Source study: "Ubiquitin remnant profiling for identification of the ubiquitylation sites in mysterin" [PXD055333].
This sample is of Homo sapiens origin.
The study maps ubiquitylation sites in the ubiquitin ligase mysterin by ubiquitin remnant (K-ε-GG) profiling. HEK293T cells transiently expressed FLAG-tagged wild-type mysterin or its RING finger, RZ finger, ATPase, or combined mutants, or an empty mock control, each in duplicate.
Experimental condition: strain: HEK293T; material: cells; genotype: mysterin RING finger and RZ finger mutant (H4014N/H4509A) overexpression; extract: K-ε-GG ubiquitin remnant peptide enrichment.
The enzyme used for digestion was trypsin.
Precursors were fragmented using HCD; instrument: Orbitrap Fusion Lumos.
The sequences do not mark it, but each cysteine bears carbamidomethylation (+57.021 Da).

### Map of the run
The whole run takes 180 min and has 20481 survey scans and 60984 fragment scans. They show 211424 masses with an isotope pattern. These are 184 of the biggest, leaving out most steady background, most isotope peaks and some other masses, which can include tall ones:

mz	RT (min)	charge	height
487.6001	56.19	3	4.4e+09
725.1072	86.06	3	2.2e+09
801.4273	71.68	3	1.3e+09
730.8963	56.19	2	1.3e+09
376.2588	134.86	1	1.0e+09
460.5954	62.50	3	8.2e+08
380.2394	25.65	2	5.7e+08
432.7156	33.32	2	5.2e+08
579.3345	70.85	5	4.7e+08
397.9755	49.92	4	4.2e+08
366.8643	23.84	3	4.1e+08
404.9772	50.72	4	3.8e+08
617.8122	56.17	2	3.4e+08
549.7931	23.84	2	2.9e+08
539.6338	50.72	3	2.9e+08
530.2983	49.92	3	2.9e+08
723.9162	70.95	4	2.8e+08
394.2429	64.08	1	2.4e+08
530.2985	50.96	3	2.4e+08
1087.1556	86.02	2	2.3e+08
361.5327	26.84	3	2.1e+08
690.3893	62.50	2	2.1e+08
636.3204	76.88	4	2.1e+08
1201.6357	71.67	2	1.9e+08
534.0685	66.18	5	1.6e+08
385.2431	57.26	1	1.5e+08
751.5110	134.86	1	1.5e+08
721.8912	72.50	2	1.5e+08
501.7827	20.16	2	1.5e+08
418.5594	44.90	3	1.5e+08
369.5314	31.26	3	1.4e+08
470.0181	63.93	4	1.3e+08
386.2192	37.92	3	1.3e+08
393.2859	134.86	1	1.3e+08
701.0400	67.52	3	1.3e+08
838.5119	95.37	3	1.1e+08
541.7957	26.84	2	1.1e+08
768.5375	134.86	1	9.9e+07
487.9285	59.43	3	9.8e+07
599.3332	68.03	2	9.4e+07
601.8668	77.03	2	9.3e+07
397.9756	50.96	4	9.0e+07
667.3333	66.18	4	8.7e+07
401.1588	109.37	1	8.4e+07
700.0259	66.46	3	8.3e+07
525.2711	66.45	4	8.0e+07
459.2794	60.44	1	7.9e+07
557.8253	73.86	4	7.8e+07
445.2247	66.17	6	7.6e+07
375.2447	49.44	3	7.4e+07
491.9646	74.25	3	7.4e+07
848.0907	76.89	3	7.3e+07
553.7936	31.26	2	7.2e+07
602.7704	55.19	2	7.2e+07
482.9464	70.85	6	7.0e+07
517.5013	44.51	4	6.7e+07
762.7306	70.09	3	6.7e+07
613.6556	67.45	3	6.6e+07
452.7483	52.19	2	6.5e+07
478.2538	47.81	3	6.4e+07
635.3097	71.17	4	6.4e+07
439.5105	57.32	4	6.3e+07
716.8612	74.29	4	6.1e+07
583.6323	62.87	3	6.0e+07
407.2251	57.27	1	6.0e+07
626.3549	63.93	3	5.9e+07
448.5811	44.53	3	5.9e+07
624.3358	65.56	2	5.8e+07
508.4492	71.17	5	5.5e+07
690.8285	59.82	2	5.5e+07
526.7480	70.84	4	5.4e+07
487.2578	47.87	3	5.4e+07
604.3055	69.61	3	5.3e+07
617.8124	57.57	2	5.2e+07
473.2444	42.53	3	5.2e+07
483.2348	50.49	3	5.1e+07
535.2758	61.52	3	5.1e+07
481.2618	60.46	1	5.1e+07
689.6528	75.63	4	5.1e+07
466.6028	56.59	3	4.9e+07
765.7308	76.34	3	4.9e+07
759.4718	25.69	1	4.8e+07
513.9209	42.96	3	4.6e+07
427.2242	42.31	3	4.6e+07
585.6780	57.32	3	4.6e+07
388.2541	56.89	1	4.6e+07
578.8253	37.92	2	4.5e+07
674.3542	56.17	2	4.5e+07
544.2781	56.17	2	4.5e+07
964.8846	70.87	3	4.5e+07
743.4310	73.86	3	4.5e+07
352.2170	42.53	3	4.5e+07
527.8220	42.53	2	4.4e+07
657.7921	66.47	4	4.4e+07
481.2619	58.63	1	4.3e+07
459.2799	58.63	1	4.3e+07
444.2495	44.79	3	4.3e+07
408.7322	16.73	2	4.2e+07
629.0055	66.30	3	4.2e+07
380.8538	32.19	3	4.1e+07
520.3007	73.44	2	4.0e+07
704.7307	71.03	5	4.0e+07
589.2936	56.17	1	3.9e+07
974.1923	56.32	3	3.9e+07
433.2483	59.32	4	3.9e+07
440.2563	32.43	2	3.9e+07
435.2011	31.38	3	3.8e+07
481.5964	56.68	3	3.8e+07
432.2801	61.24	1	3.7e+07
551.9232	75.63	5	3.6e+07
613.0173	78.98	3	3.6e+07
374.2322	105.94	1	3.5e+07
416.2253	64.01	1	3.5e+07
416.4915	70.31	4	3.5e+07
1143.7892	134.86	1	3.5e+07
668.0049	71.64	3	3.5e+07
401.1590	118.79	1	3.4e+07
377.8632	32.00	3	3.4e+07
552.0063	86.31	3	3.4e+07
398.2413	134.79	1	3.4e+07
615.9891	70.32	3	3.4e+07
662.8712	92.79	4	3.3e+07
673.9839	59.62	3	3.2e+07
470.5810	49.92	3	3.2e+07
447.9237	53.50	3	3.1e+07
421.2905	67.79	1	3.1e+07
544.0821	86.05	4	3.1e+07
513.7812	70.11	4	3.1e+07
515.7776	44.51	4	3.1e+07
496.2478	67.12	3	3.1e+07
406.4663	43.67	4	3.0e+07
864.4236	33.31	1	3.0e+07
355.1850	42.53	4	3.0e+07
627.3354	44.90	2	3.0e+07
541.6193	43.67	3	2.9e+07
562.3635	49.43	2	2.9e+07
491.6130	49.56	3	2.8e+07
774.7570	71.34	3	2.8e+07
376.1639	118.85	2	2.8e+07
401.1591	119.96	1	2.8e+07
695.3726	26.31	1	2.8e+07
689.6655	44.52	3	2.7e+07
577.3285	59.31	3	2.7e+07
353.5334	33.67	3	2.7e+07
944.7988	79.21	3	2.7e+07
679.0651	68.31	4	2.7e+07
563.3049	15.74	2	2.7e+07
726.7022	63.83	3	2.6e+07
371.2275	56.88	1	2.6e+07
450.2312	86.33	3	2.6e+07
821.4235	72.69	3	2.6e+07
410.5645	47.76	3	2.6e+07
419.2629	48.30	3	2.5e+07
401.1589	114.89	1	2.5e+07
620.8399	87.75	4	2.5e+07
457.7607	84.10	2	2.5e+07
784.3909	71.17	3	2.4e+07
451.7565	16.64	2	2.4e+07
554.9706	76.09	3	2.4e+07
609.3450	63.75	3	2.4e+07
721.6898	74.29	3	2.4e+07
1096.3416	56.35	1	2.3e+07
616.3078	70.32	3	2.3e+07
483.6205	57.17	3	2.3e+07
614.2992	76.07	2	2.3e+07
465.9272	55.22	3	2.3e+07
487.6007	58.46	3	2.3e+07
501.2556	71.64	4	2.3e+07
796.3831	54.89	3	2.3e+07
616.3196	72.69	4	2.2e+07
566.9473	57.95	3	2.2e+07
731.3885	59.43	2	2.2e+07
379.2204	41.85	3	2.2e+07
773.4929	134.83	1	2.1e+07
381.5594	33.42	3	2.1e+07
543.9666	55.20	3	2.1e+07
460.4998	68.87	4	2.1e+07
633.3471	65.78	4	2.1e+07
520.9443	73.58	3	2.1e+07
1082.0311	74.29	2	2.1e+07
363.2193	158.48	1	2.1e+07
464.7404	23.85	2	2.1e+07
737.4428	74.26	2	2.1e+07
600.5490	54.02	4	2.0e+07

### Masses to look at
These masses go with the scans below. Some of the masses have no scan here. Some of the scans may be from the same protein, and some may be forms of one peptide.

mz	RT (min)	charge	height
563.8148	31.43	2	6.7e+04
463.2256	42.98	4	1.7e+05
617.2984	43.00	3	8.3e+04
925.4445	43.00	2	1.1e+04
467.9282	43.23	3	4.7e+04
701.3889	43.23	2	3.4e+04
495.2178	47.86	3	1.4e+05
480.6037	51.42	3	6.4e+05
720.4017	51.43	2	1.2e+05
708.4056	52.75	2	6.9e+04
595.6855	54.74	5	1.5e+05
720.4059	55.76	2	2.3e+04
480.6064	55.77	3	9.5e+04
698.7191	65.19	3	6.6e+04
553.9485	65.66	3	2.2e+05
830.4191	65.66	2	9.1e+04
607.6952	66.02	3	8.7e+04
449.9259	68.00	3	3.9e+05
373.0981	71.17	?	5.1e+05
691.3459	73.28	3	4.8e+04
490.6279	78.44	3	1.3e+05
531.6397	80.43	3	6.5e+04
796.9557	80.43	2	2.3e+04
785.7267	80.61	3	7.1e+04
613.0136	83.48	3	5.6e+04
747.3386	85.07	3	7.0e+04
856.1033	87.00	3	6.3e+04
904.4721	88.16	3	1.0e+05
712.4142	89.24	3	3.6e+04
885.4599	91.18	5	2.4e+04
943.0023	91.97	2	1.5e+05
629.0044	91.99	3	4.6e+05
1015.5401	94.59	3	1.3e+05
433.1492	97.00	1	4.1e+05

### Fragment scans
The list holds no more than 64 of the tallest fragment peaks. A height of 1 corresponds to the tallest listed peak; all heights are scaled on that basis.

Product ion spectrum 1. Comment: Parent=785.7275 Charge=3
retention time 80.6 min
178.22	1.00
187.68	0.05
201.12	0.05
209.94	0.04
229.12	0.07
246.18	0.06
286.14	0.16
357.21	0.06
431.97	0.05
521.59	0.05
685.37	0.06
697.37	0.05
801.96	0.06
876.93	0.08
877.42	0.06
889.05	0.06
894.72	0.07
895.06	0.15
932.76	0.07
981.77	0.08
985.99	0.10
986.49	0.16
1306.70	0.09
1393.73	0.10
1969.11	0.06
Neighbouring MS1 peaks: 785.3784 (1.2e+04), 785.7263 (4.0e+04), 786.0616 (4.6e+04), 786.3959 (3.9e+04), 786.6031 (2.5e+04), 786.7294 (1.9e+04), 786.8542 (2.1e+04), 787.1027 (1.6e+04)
Annotation: 246.18: y2 +VK | 1306.70: y11 | 1393.73: y12 +S | 697.37: y12 2+ | 876.93: y15 2+ +ACQ | 985.99: y17 2+ +FA | 229.12: b2 +ID | 286.14: b3 +G | 201.12: a2 | 986.49: y17 2+ iso1
Proposed peptide: IDGVFAACQSGSFDK[GG]LEAVVK (0.90)

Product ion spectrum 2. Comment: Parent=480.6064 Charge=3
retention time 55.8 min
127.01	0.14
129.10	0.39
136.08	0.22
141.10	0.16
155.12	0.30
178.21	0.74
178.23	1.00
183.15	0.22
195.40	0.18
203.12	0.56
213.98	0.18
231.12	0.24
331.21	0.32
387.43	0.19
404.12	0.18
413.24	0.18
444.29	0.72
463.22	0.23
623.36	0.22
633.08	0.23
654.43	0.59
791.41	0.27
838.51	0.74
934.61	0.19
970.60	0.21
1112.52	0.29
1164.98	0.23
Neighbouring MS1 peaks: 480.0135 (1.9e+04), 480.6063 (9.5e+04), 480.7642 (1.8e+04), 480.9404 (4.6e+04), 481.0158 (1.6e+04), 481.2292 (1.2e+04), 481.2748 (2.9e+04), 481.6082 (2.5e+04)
Annotation: 331.21: y3 +VGR | 444.29: y4 +L | 654.43: y6 +PL | 838.51: y8 +PS | 231.12: b2 +VM | 203.12: a2
Proposed peptide: VMEK[GG]PSPLLVGR (0.90)

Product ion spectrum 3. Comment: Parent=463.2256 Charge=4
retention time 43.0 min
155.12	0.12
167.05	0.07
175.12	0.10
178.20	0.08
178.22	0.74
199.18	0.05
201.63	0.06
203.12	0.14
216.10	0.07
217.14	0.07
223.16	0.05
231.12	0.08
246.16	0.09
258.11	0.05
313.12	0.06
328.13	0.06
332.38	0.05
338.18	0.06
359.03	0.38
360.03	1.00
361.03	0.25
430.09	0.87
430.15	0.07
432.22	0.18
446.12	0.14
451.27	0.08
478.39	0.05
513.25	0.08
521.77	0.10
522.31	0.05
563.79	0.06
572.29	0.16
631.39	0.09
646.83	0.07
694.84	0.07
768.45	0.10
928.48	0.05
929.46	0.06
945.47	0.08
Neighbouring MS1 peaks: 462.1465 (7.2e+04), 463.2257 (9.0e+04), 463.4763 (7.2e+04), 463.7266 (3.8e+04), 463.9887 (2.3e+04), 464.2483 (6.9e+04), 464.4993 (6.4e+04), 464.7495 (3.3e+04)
Annotation: 175.12: y1 +R | 631.39: y4 +TK[GG]I | 768.45: y5 +H | 928.48: y6 +C | 521.77: y7 2+ +N | 572.29: y8 2+ +T | 231.12: b2 +VM | 513.25: y7-NH3 2+ | 203.12: a2
Proposed peptide: VMSQNFTNCHTK[GG]IR (0.99)

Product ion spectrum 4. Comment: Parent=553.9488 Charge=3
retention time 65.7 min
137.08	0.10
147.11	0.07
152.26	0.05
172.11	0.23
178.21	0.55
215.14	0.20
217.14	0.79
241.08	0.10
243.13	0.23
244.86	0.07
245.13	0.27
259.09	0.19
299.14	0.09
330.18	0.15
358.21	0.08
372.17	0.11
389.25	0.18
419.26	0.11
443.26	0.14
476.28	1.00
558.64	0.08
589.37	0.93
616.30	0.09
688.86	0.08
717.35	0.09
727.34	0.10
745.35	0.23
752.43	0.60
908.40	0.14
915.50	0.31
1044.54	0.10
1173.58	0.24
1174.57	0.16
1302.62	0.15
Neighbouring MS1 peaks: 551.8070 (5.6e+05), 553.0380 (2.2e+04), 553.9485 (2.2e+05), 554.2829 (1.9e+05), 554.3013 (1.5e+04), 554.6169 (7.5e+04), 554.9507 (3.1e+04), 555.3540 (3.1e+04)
Annotation: 147.11: y1 +K | 389.25: y2 +K[GG] | 476.28: y3 +S | 589.37: y4 +L | 752.43: y5 +Y | 915.50: y6 +Y | 1044.54: y7 +E | 1173.58: y8 +E | 1302.62: y9 +E | 245.13: b2 +ML | 358.21: b3 +L | 616.30: b5 +EE | 745.35: b6 +E | 908.40: b7 +Y | 727.34: b6-H2O | 217.14: a2 | 717.35: a6 | 215.14: int LE-CO | 241.08: int EE-H2O | 243.13: int LE | 259.09: int EE | 330.18: int SK[GG] | 372.17: int LEE | 443.26: int LSK[GG]
Proposed peptide: MLLEEEYYLSK[GG]K (0.98)

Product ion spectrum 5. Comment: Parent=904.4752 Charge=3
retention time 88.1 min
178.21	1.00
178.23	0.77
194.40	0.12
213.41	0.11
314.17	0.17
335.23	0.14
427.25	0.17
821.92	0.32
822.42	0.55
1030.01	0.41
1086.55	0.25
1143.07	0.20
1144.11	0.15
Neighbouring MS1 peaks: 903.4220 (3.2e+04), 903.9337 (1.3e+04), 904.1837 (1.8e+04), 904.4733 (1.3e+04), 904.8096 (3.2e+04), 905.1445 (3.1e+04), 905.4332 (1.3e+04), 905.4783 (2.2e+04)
Annotation: 821.92: y14 2+ | 1030.01: y18 2+ | 1086.55: y19 2+ +L | 1143.07: y20 2+ +L | 314.17: b3 +ELA | 427.25: b4 +I | 822.42: y14 2+ iso1
Proposed peptide: ELAILLGMLDPAEK[GG]DEKGMPVTAR (0.45); or ELAILLGMLDPAEKDEK[GG]GMPVTAR (0.15); or anything else (0.40)
The fragments leave the site open.

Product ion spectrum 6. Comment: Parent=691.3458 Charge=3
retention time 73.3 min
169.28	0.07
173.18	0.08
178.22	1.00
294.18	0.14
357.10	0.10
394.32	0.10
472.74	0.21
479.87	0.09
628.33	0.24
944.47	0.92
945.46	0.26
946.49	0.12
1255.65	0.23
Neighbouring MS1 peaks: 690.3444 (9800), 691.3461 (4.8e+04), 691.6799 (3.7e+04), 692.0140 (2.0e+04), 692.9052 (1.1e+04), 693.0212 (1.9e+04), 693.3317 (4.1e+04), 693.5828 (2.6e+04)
Annotation: 944.47: y7 | 472.74: y7 2+ | 1255.65: y10 +PTI | 628.33: y10 2+ | 357.10: b4-H2O
Proposed peptide: DGDSVMVLPTIPEEEAK[GG]K (0.55); or anything else (0.45)

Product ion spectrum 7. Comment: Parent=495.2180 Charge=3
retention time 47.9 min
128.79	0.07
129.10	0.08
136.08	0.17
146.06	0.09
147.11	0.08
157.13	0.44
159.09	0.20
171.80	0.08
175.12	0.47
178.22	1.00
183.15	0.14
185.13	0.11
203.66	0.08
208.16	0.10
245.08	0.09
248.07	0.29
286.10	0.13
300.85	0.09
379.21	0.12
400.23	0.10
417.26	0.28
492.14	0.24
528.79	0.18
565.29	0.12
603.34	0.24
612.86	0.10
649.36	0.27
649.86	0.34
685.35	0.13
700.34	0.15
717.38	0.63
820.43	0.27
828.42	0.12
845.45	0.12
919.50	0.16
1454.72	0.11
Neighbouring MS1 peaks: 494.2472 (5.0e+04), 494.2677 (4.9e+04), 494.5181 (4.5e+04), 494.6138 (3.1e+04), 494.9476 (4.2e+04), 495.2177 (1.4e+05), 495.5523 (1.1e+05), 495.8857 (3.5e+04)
Annotation: 175.12: y1 +R | 417.26: y2 +K[GG] | 603.34: y3 +W | 717.38: y4 +N | 845.45: y5 +Q | 248.07: b2 +SC | 492.14: b4 +ED | 400.23: y2-NH3 | 700.34: y4-NH3 | 828.42: y5-NH3 | 159.09: imm. W
Proposed peptide: SCEDFQNWK[GG]R (0.99)

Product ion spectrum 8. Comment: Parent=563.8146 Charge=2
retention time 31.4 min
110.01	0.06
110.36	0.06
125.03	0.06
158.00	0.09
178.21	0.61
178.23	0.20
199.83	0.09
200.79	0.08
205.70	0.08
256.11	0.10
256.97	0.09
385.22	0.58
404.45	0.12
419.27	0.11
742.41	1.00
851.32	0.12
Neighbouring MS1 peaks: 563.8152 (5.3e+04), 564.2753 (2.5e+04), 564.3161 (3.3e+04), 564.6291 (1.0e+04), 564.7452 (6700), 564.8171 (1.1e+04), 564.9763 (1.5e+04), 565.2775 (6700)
Annotation: 742.41: y6 | 385.22: b3 +AAK[GG]
Proposed peptide: AAK[GG]PEQIQK (0.60); or anything else (0.40)

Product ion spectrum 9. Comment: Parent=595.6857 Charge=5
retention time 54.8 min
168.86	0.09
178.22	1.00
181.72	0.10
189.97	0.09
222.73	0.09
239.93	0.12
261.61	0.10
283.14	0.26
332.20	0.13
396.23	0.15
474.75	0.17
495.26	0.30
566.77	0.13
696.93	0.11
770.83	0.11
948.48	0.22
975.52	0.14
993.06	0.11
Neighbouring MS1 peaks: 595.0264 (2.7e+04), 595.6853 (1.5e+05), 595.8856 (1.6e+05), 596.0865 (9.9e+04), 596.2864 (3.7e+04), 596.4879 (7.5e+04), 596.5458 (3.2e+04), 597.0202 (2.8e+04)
Annotation: 332.20: y3 +GQK | 495.26: y4 +Y | 948.48: y9 | 474.75: y9 2+ | 283.14: a2
Proposed peptide: FYGK[GG]NSSYVHGGLDSN[Deamidated]GKPADAVYGQK (0.50); or FYGK[GG]N[Deamidated]SSYVHGGLDSNGKPADAVYGQK (0.10); or anything else (0.40)

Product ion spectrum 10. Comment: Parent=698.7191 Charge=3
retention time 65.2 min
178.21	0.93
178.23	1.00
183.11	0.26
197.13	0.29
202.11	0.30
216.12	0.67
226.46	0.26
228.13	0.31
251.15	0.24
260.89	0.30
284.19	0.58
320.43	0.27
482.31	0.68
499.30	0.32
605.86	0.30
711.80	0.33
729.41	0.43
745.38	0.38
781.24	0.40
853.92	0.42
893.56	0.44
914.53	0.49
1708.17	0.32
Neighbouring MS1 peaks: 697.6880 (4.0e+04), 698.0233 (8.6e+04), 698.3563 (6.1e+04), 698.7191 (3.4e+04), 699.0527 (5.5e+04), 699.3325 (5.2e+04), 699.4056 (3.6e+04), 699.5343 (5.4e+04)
Annotation: 216.12: y3 2+ +QQR | 914.53: y6 +K[GG]QL | 228.13: b2 +QV
Proposed peptide: QVENQLQVQLK[GG]QLQQR (0.60); or anything else (0.40)

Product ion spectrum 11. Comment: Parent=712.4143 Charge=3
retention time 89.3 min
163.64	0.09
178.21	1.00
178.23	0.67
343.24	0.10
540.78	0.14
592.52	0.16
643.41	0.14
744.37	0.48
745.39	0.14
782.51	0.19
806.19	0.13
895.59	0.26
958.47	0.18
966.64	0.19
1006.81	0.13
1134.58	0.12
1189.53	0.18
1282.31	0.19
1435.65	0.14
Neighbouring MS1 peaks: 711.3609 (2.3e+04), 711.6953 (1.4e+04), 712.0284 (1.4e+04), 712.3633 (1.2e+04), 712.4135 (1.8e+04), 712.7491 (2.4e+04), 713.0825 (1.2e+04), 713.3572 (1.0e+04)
Annotation: 782.51: y8 | 895.59: y9 +I | 966.64: y10 +A | 744.37: b6 | 540.78: b10-H2O 2+
Proposed peptide: AK[GG]EMGLPVGTAAIAPIIAAVK (0.60); or anything else (0.40)

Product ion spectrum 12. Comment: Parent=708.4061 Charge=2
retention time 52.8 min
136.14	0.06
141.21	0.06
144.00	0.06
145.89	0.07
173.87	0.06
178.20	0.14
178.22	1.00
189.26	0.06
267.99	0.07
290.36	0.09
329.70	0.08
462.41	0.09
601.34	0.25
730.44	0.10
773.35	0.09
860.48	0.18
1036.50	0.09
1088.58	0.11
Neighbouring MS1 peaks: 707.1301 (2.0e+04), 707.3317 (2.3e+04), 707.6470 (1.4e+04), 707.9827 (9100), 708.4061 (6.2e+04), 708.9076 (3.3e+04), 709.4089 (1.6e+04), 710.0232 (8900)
Annotation: 601.34: y4 | 860.48: y6 +MK | 1088.58: y8 +DL
Proposed peptide: LTLDLMKPK[GG]SR (0.80); or LTLDLMK[GG]PKSR (0.10)
The fragments leave the site open.

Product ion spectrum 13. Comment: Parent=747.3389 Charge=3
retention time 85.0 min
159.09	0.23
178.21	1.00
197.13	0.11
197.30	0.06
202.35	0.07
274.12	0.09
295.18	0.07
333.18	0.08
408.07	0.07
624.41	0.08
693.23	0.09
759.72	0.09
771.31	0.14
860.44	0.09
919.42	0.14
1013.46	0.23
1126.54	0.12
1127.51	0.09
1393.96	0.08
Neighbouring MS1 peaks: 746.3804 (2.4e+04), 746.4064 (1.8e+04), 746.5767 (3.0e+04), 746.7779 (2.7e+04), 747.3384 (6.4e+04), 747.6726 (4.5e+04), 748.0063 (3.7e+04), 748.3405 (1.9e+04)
Annotation: 333.18: y3 +GEK | 771.31: y6 +FMC | 1013.46: y7 +K[GG] | 1126.54: y8 +I | 919.42: y14 2+ | 274.12: b2 +WS | 159.09: imm. W
Proposed peptide: WSEPNEEELIK[GG]FMCGEK (0.90)

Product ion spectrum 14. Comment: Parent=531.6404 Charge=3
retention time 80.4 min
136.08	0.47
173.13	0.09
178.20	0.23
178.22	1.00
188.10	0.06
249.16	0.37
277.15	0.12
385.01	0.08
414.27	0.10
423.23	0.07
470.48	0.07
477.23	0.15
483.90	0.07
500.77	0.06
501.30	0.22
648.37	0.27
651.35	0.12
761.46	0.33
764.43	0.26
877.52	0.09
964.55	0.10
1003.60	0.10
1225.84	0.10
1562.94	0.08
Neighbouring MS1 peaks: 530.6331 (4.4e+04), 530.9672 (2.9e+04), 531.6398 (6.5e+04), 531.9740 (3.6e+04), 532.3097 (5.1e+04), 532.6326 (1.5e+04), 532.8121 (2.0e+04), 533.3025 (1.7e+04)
Annotation: 414.27: y4 | 501.30: y5 +S | 648.37: y6 +F | 761.46: y7 +I | 1003.60: y8 +K[GG] | 277.15: b2 +YL | 477.23: b4 +EA | 249.16: a2 | 136.08: imm. Y
Proposed peptide: YLEAIK[GG]IFSGPLK (0.99)

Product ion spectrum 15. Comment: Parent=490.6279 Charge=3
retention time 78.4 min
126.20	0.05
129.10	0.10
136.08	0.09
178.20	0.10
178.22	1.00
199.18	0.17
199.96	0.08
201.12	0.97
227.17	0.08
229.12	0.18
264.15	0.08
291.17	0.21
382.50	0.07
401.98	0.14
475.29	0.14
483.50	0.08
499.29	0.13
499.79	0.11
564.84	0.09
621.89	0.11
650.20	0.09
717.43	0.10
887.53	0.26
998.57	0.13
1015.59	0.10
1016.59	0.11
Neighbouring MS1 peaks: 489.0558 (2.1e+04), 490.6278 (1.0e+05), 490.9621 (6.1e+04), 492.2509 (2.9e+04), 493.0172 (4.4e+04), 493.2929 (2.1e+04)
Annotation: 291.17: y3 +GSK | 475.29: y5 +AI | 717.43: y6 +K[GG] | 887.53: y8 +GL | 1015.59: y9 +Q | 564.84: y10 2+ +L | 229.12: b2 +DI | 129.10: y1-H2O | 998.57: y9-NH3 | 499.29: y9-H2O 2+ | 499.79: y9-NH3 2+ | 201.12: a2 | 199.18: int IL-CO | 227.17: int IL | 1016.59: y9 iso1
Proposed peptide: DILLQGLK[GG]AIGSK (0.99)

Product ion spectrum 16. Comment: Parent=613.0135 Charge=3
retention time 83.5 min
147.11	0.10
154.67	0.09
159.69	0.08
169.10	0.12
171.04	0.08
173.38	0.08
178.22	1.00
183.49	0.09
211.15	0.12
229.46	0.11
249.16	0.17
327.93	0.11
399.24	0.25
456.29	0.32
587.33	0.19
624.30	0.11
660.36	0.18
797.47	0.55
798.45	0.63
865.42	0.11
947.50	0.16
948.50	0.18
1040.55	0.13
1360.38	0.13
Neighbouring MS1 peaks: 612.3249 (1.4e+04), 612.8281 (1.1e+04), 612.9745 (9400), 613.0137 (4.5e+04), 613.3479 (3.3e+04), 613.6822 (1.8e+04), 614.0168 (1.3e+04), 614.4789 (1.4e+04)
Annotation: 456.29: y4 | 587.33: y5 +M | 797.47: y7 +PL | 399.24: y7 2+ | 798.45: b6 | 1040.55: b8 +LE | 169.10: int PA | 211.15: int PL
Proposed peptide: LK[GG]EAELLEPLMPAIR (0.90)

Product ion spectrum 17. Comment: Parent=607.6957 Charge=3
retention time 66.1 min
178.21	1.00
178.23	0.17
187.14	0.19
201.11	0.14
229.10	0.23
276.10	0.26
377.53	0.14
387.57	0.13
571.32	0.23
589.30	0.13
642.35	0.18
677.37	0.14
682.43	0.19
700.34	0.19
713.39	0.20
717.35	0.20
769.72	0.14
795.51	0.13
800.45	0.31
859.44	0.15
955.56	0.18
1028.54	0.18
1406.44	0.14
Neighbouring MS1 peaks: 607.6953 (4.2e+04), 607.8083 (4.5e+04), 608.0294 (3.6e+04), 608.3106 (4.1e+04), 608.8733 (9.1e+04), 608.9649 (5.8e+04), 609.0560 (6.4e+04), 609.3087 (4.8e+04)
Annotation: 571.32: y5 | 642.35: y6 +A | 713.39: y7 +A | 682.43: b6 | 795.51: b7 +L
Proposed peptide: RVAELLLAK[GG]AAGPELR (0.90)

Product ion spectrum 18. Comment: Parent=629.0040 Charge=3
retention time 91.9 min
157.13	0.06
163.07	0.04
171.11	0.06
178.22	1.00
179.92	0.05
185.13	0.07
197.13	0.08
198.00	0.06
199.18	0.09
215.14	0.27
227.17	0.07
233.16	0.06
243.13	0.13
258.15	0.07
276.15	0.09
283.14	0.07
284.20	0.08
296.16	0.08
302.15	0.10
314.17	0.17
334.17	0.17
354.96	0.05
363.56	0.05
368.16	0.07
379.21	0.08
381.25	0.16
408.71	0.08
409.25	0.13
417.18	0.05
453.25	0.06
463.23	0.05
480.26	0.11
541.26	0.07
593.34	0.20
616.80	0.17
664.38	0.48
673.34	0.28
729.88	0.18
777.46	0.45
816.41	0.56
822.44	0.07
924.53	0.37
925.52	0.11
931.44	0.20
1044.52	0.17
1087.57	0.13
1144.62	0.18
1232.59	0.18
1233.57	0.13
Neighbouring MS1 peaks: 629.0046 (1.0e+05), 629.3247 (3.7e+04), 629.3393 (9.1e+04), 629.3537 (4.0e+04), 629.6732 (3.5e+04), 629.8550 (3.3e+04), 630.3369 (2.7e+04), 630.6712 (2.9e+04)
Annotation: 276.15: y2 +EK | 816.41: y7 | 408.71: y7 2+ | 931.44: y8 +D | 1044.52: y9 +L | 1232.59: y11 +GM | 616.80: y11 2+ | 673.34: y12 2+ +L | 729.88: y13 2+ +L | 243.13: b2 +EL | 314.17: b3 +A | 258.15: y2-H2O | 296.16: b3-H2O | 409.25: b4-H2O | 215.14: a2 | 284.20: int LLG | 302.15: int LGM | 417.18: int GMLD | 541.26: int PAEKD
Proposed peptide: ELAILLGMLDPAEKDEK (0.99)
Further peaks fit a co-eluting peptide: LGYFLALTGFR (2+), giving 171.11: b2 | 334.17: b3 | 379.21: y3 | 480.26: y4 | 593.34: y5 | 664.38: y6 | 777.46: y7 | 924.53: y8 | 1144.62: y10

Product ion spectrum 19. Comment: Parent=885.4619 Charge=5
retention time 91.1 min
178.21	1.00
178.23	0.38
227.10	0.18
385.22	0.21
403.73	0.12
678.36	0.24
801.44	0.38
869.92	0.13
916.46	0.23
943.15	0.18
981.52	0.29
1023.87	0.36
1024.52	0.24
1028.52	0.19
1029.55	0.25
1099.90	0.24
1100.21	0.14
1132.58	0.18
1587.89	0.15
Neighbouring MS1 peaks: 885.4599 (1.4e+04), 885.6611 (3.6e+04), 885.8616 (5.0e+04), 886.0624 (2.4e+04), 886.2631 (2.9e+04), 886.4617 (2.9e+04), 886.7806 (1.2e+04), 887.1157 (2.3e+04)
Annotation: 801.44: y7 | 916.46: y8 +D | 1029.55: y9 +L | 385.22: b3 +RLD | 943.15: b22 3+ | 1023.87: b24 3+ +LE
Proposed peptide: RLDPNKYPVPENWLHK[GG]EAHQLFLEPEVLDPESVELK (0.30); or RLDPNK[GG]YPVPENWLHKEAHQLFLEPEVLDPESVELK (0.30); or anything else (0.40)
The fragments leave the site open.

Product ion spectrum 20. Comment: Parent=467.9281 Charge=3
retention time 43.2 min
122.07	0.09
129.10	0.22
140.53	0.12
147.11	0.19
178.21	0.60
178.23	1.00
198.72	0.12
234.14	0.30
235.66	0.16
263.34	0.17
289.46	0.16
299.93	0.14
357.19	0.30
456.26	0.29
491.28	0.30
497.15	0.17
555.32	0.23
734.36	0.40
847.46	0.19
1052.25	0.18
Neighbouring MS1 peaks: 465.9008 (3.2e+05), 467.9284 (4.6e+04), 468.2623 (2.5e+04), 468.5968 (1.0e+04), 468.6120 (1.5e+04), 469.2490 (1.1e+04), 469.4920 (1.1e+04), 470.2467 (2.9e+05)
Annotation: 147.11: y1 +K | 234.14: y2 +S | 491.28: y5 +TGV | 734.36: y7 +DQ | 847.46: y8 +L | 357.19: b3 +GGK[GG] | 456.26: b4 +V | 555.32: b5 +V | 129.10: y1-H2O
Proposed peptide: GGK[GG]VVLDQTGVSK (0.99)

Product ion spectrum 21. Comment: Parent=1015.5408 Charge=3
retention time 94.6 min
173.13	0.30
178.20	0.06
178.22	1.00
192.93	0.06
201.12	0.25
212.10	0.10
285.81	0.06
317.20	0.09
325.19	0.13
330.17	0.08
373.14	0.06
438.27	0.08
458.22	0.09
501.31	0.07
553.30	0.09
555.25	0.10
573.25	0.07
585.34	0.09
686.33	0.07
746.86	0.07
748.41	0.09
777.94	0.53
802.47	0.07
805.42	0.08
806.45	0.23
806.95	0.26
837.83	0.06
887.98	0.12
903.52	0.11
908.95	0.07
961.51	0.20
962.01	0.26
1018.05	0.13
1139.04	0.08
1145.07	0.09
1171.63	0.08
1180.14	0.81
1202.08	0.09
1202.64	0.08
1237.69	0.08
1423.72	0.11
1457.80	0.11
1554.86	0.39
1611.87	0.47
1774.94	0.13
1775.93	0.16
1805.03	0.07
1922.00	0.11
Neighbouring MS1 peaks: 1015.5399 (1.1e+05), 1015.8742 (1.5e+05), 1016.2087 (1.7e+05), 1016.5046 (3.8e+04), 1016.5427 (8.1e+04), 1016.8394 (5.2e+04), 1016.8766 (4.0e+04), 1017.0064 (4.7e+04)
Annotation: 317.20: y3 +AAR | 501.31: y5 +LA | 802.47: y8 +STI | 903.52: y9 +T | 1457.80: y14 | 1554.86: y15 +P | 777.94: y15 2+ | 1611.87: y16 +G | 806.45: y16 2+ | 1774.94: y17 +Y | 887.98: y17 2+ | 1922.00: y18 +F | 961.51: y18 2+ | 1018.05: y19 2+ +L | 1180.14: y22 2+ +PNL | 201.12: b2 +SL | 330.17: b3 +E | 458.22: b5 +GA | 573.25: b6 +D | 686.33: b7 +L | 1171.63: y22-NH3 2+ | 555.25: b6-H2O | 173.13: a2 | 212.10: int PN | 325.19: int LPN | 373.14: int EGAD | 438.27: int LPNL | 585.34: int PNLLF | 748.41: int PNLLFY | 806.95: y16 2+ iso1 | 962.01: y18 2+ iso1 | 1775.93: y17 iso1
Proposed peptide: SLEGADLPNLLFYGPPGTGK[GG]TSTILAAAR (0.99)

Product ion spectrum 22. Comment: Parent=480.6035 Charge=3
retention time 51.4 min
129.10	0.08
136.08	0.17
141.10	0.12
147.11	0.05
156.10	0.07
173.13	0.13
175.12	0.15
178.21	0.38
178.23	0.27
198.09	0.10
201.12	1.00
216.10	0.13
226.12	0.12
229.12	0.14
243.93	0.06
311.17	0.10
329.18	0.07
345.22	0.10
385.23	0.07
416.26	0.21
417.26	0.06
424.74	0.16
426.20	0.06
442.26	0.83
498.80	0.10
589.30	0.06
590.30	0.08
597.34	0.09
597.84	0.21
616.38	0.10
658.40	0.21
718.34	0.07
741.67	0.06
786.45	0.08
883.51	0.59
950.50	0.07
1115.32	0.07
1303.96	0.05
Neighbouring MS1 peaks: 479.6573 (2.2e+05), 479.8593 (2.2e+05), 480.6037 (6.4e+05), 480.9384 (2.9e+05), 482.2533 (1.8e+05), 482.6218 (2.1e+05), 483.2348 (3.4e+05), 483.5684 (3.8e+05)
Annotation: 175.12: y1 +R | 345.22: y3 +AV | 416.26: y4 +A | 658.40: y5 +K[GG] | 786.45: y6 +Q | 883.51: y7 +P | 442.26: y7 2+ | 498.80: y8 2+ +L | 229.12: b2 +DI | 597.34: y10-H2O 2+ | 426.20: b4-H2O | 201.12: a2 | 329.18: a3 | 198.09: int QS-H2O | 216.10: int QS | 226.12: int PQ
Proposed peptide: DIQSLPQK[GG]AAVR (0.99)

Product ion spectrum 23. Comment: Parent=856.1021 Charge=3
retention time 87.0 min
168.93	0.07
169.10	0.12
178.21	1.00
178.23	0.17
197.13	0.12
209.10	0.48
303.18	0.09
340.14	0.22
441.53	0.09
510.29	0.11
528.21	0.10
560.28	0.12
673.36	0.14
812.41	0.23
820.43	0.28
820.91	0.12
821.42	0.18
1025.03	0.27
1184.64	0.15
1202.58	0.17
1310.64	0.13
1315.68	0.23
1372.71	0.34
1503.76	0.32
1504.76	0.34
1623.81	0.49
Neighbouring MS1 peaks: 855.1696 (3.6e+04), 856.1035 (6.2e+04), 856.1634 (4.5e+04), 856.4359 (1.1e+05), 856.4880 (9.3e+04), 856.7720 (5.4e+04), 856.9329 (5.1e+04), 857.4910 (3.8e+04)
Annotation: 303.18: y2 +QR | 560.28: y4 +QE | 673.36: y5 +L | 820.43: y6 +F | 1623.81: y12 | 812.41: y12 2+ | 1025.03: y16 2+ | 169.10: b2 +AP | 1504.76: b14
Proposed peptide: APVSYPNTLPESFTK[GG]FLQEQR (0.90)
Further peaks fit a co-eluting peptide: AHMGMFTELAILYSK (2+), giving 209.10: b2 | 340.14: b3 | 510.29: y4 | 528.21: b5 | 1202.58: b11 | 1503.76: y13

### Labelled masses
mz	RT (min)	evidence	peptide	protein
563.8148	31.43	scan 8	AAK[GG]PEQIQK (uncertain)	VRK1, if the peptide is right
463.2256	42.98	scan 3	VMSQNFTNCHTK[GG]IR	G3BP1
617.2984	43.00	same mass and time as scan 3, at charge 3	VMSQNFTNCHTK[GG]IR	G3BP1
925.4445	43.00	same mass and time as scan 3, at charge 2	VMSQNFTNCHTK[GG]IR	G3BP1
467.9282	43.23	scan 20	GGK[GG]VVLDQTGVSK	TRNAU1AP
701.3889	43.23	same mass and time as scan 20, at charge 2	GGK[GG]VVLDQTGVSK	TRNAU1AP
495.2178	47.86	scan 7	SCEDFQNWK[GG]R	RNF31
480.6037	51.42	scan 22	DIQSLPQK[GG]AAVR	EHD4
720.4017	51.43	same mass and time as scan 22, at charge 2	DIQSLPQK[GG]AAVR	EHD4
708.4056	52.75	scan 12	LTLDLMKPK[GG]SR (site uncertain)	ANKRD13A
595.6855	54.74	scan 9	FYGK[GG]NSSYVHGGLDSN[Deamidated]GKPADAVYGQK (only a guess)	G3BP1, if the peptide is right
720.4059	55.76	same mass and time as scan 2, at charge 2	VMEK[GG]PSPLLVGR	G3BP1 (or a close relative)
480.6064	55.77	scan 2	VMEK[GG]PSPLLVGR	G3BP1 (or a close relative)
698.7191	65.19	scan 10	QVENQLQVQLK[GG]QLQQR (uncertain)	RNF214, if the peptide is right
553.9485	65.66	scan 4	MLLEEEYYLSK[GG]K	MYSM1
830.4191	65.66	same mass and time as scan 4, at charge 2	MLLEEEYYLSK[GG]K	MYSM1
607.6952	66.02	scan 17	RVAELLLAK[GG]AAGPELR	QNG1
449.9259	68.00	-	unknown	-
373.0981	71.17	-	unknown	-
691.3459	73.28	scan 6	DGDSVMVLPTIPEEEAK[GG]K (uncertain)	PRDX6, if the peptide is right
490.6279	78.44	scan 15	DILLQGLK[GG]AIGSK	VRK1
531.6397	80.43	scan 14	YLEAIK[GG]IFSGPLK	ELAC2
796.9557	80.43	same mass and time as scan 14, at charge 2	YLEAIK[GG]IFSGPLK	ELAC2
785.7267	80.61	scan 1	IDGVFAACQSGSFDK[GG]LEAVVK	RFC4
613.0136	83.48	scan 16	LK[GG]EAELLEPLMPAIR	COPB1
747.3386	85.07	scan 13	WSEPNEEELIK[GG]FMCGEK	FEN1
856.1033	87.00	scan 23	APVSYPNTLPESFTK[GG]FLQEQR	NELFB
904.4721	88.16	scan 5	ELAILLGMLDPAEK[GG]DEKGMPVTAR (only a guess)	PRDX6, if the peptide is right
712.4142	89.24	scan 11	AK[GG]EMGLPVGTAAIAPIIAAVK (uncertain)	ELAC2, if the peptide is right
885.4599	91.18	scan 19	RLDPNKYPVPENWLHK[GG]EAHQLFLEPEVLDPESVELK (only a guess)	FEN1, if the peptide is right
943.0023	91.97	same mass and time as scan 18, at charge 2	ELAILLGMLDPAEKDEK	PRDX6
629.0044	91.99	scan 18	ELAILLGMLDPAEKDEK	PRDX6
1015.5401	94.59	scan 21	SLEGADLPNLLFYGPPGTGK[GG]TSTILAAAR	RFC4
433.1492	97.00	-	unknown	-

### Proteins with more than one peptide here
- Scans 1 and 21: 2 peptides of Replication factor C subunit 4 (RFC4, P35249). These scans cover residues 65-93 and 274-294 of its 363 residues.
- Scans 2 and 3: 2 peptides of Ras GTPase-activating protein-binding protein 1 (G3BP1, Q13283). These scans cover residues 2-13 and 65-78 of its 466 residues. 1 of the peptides could also come from a close relative. Scan 9 may belong here too.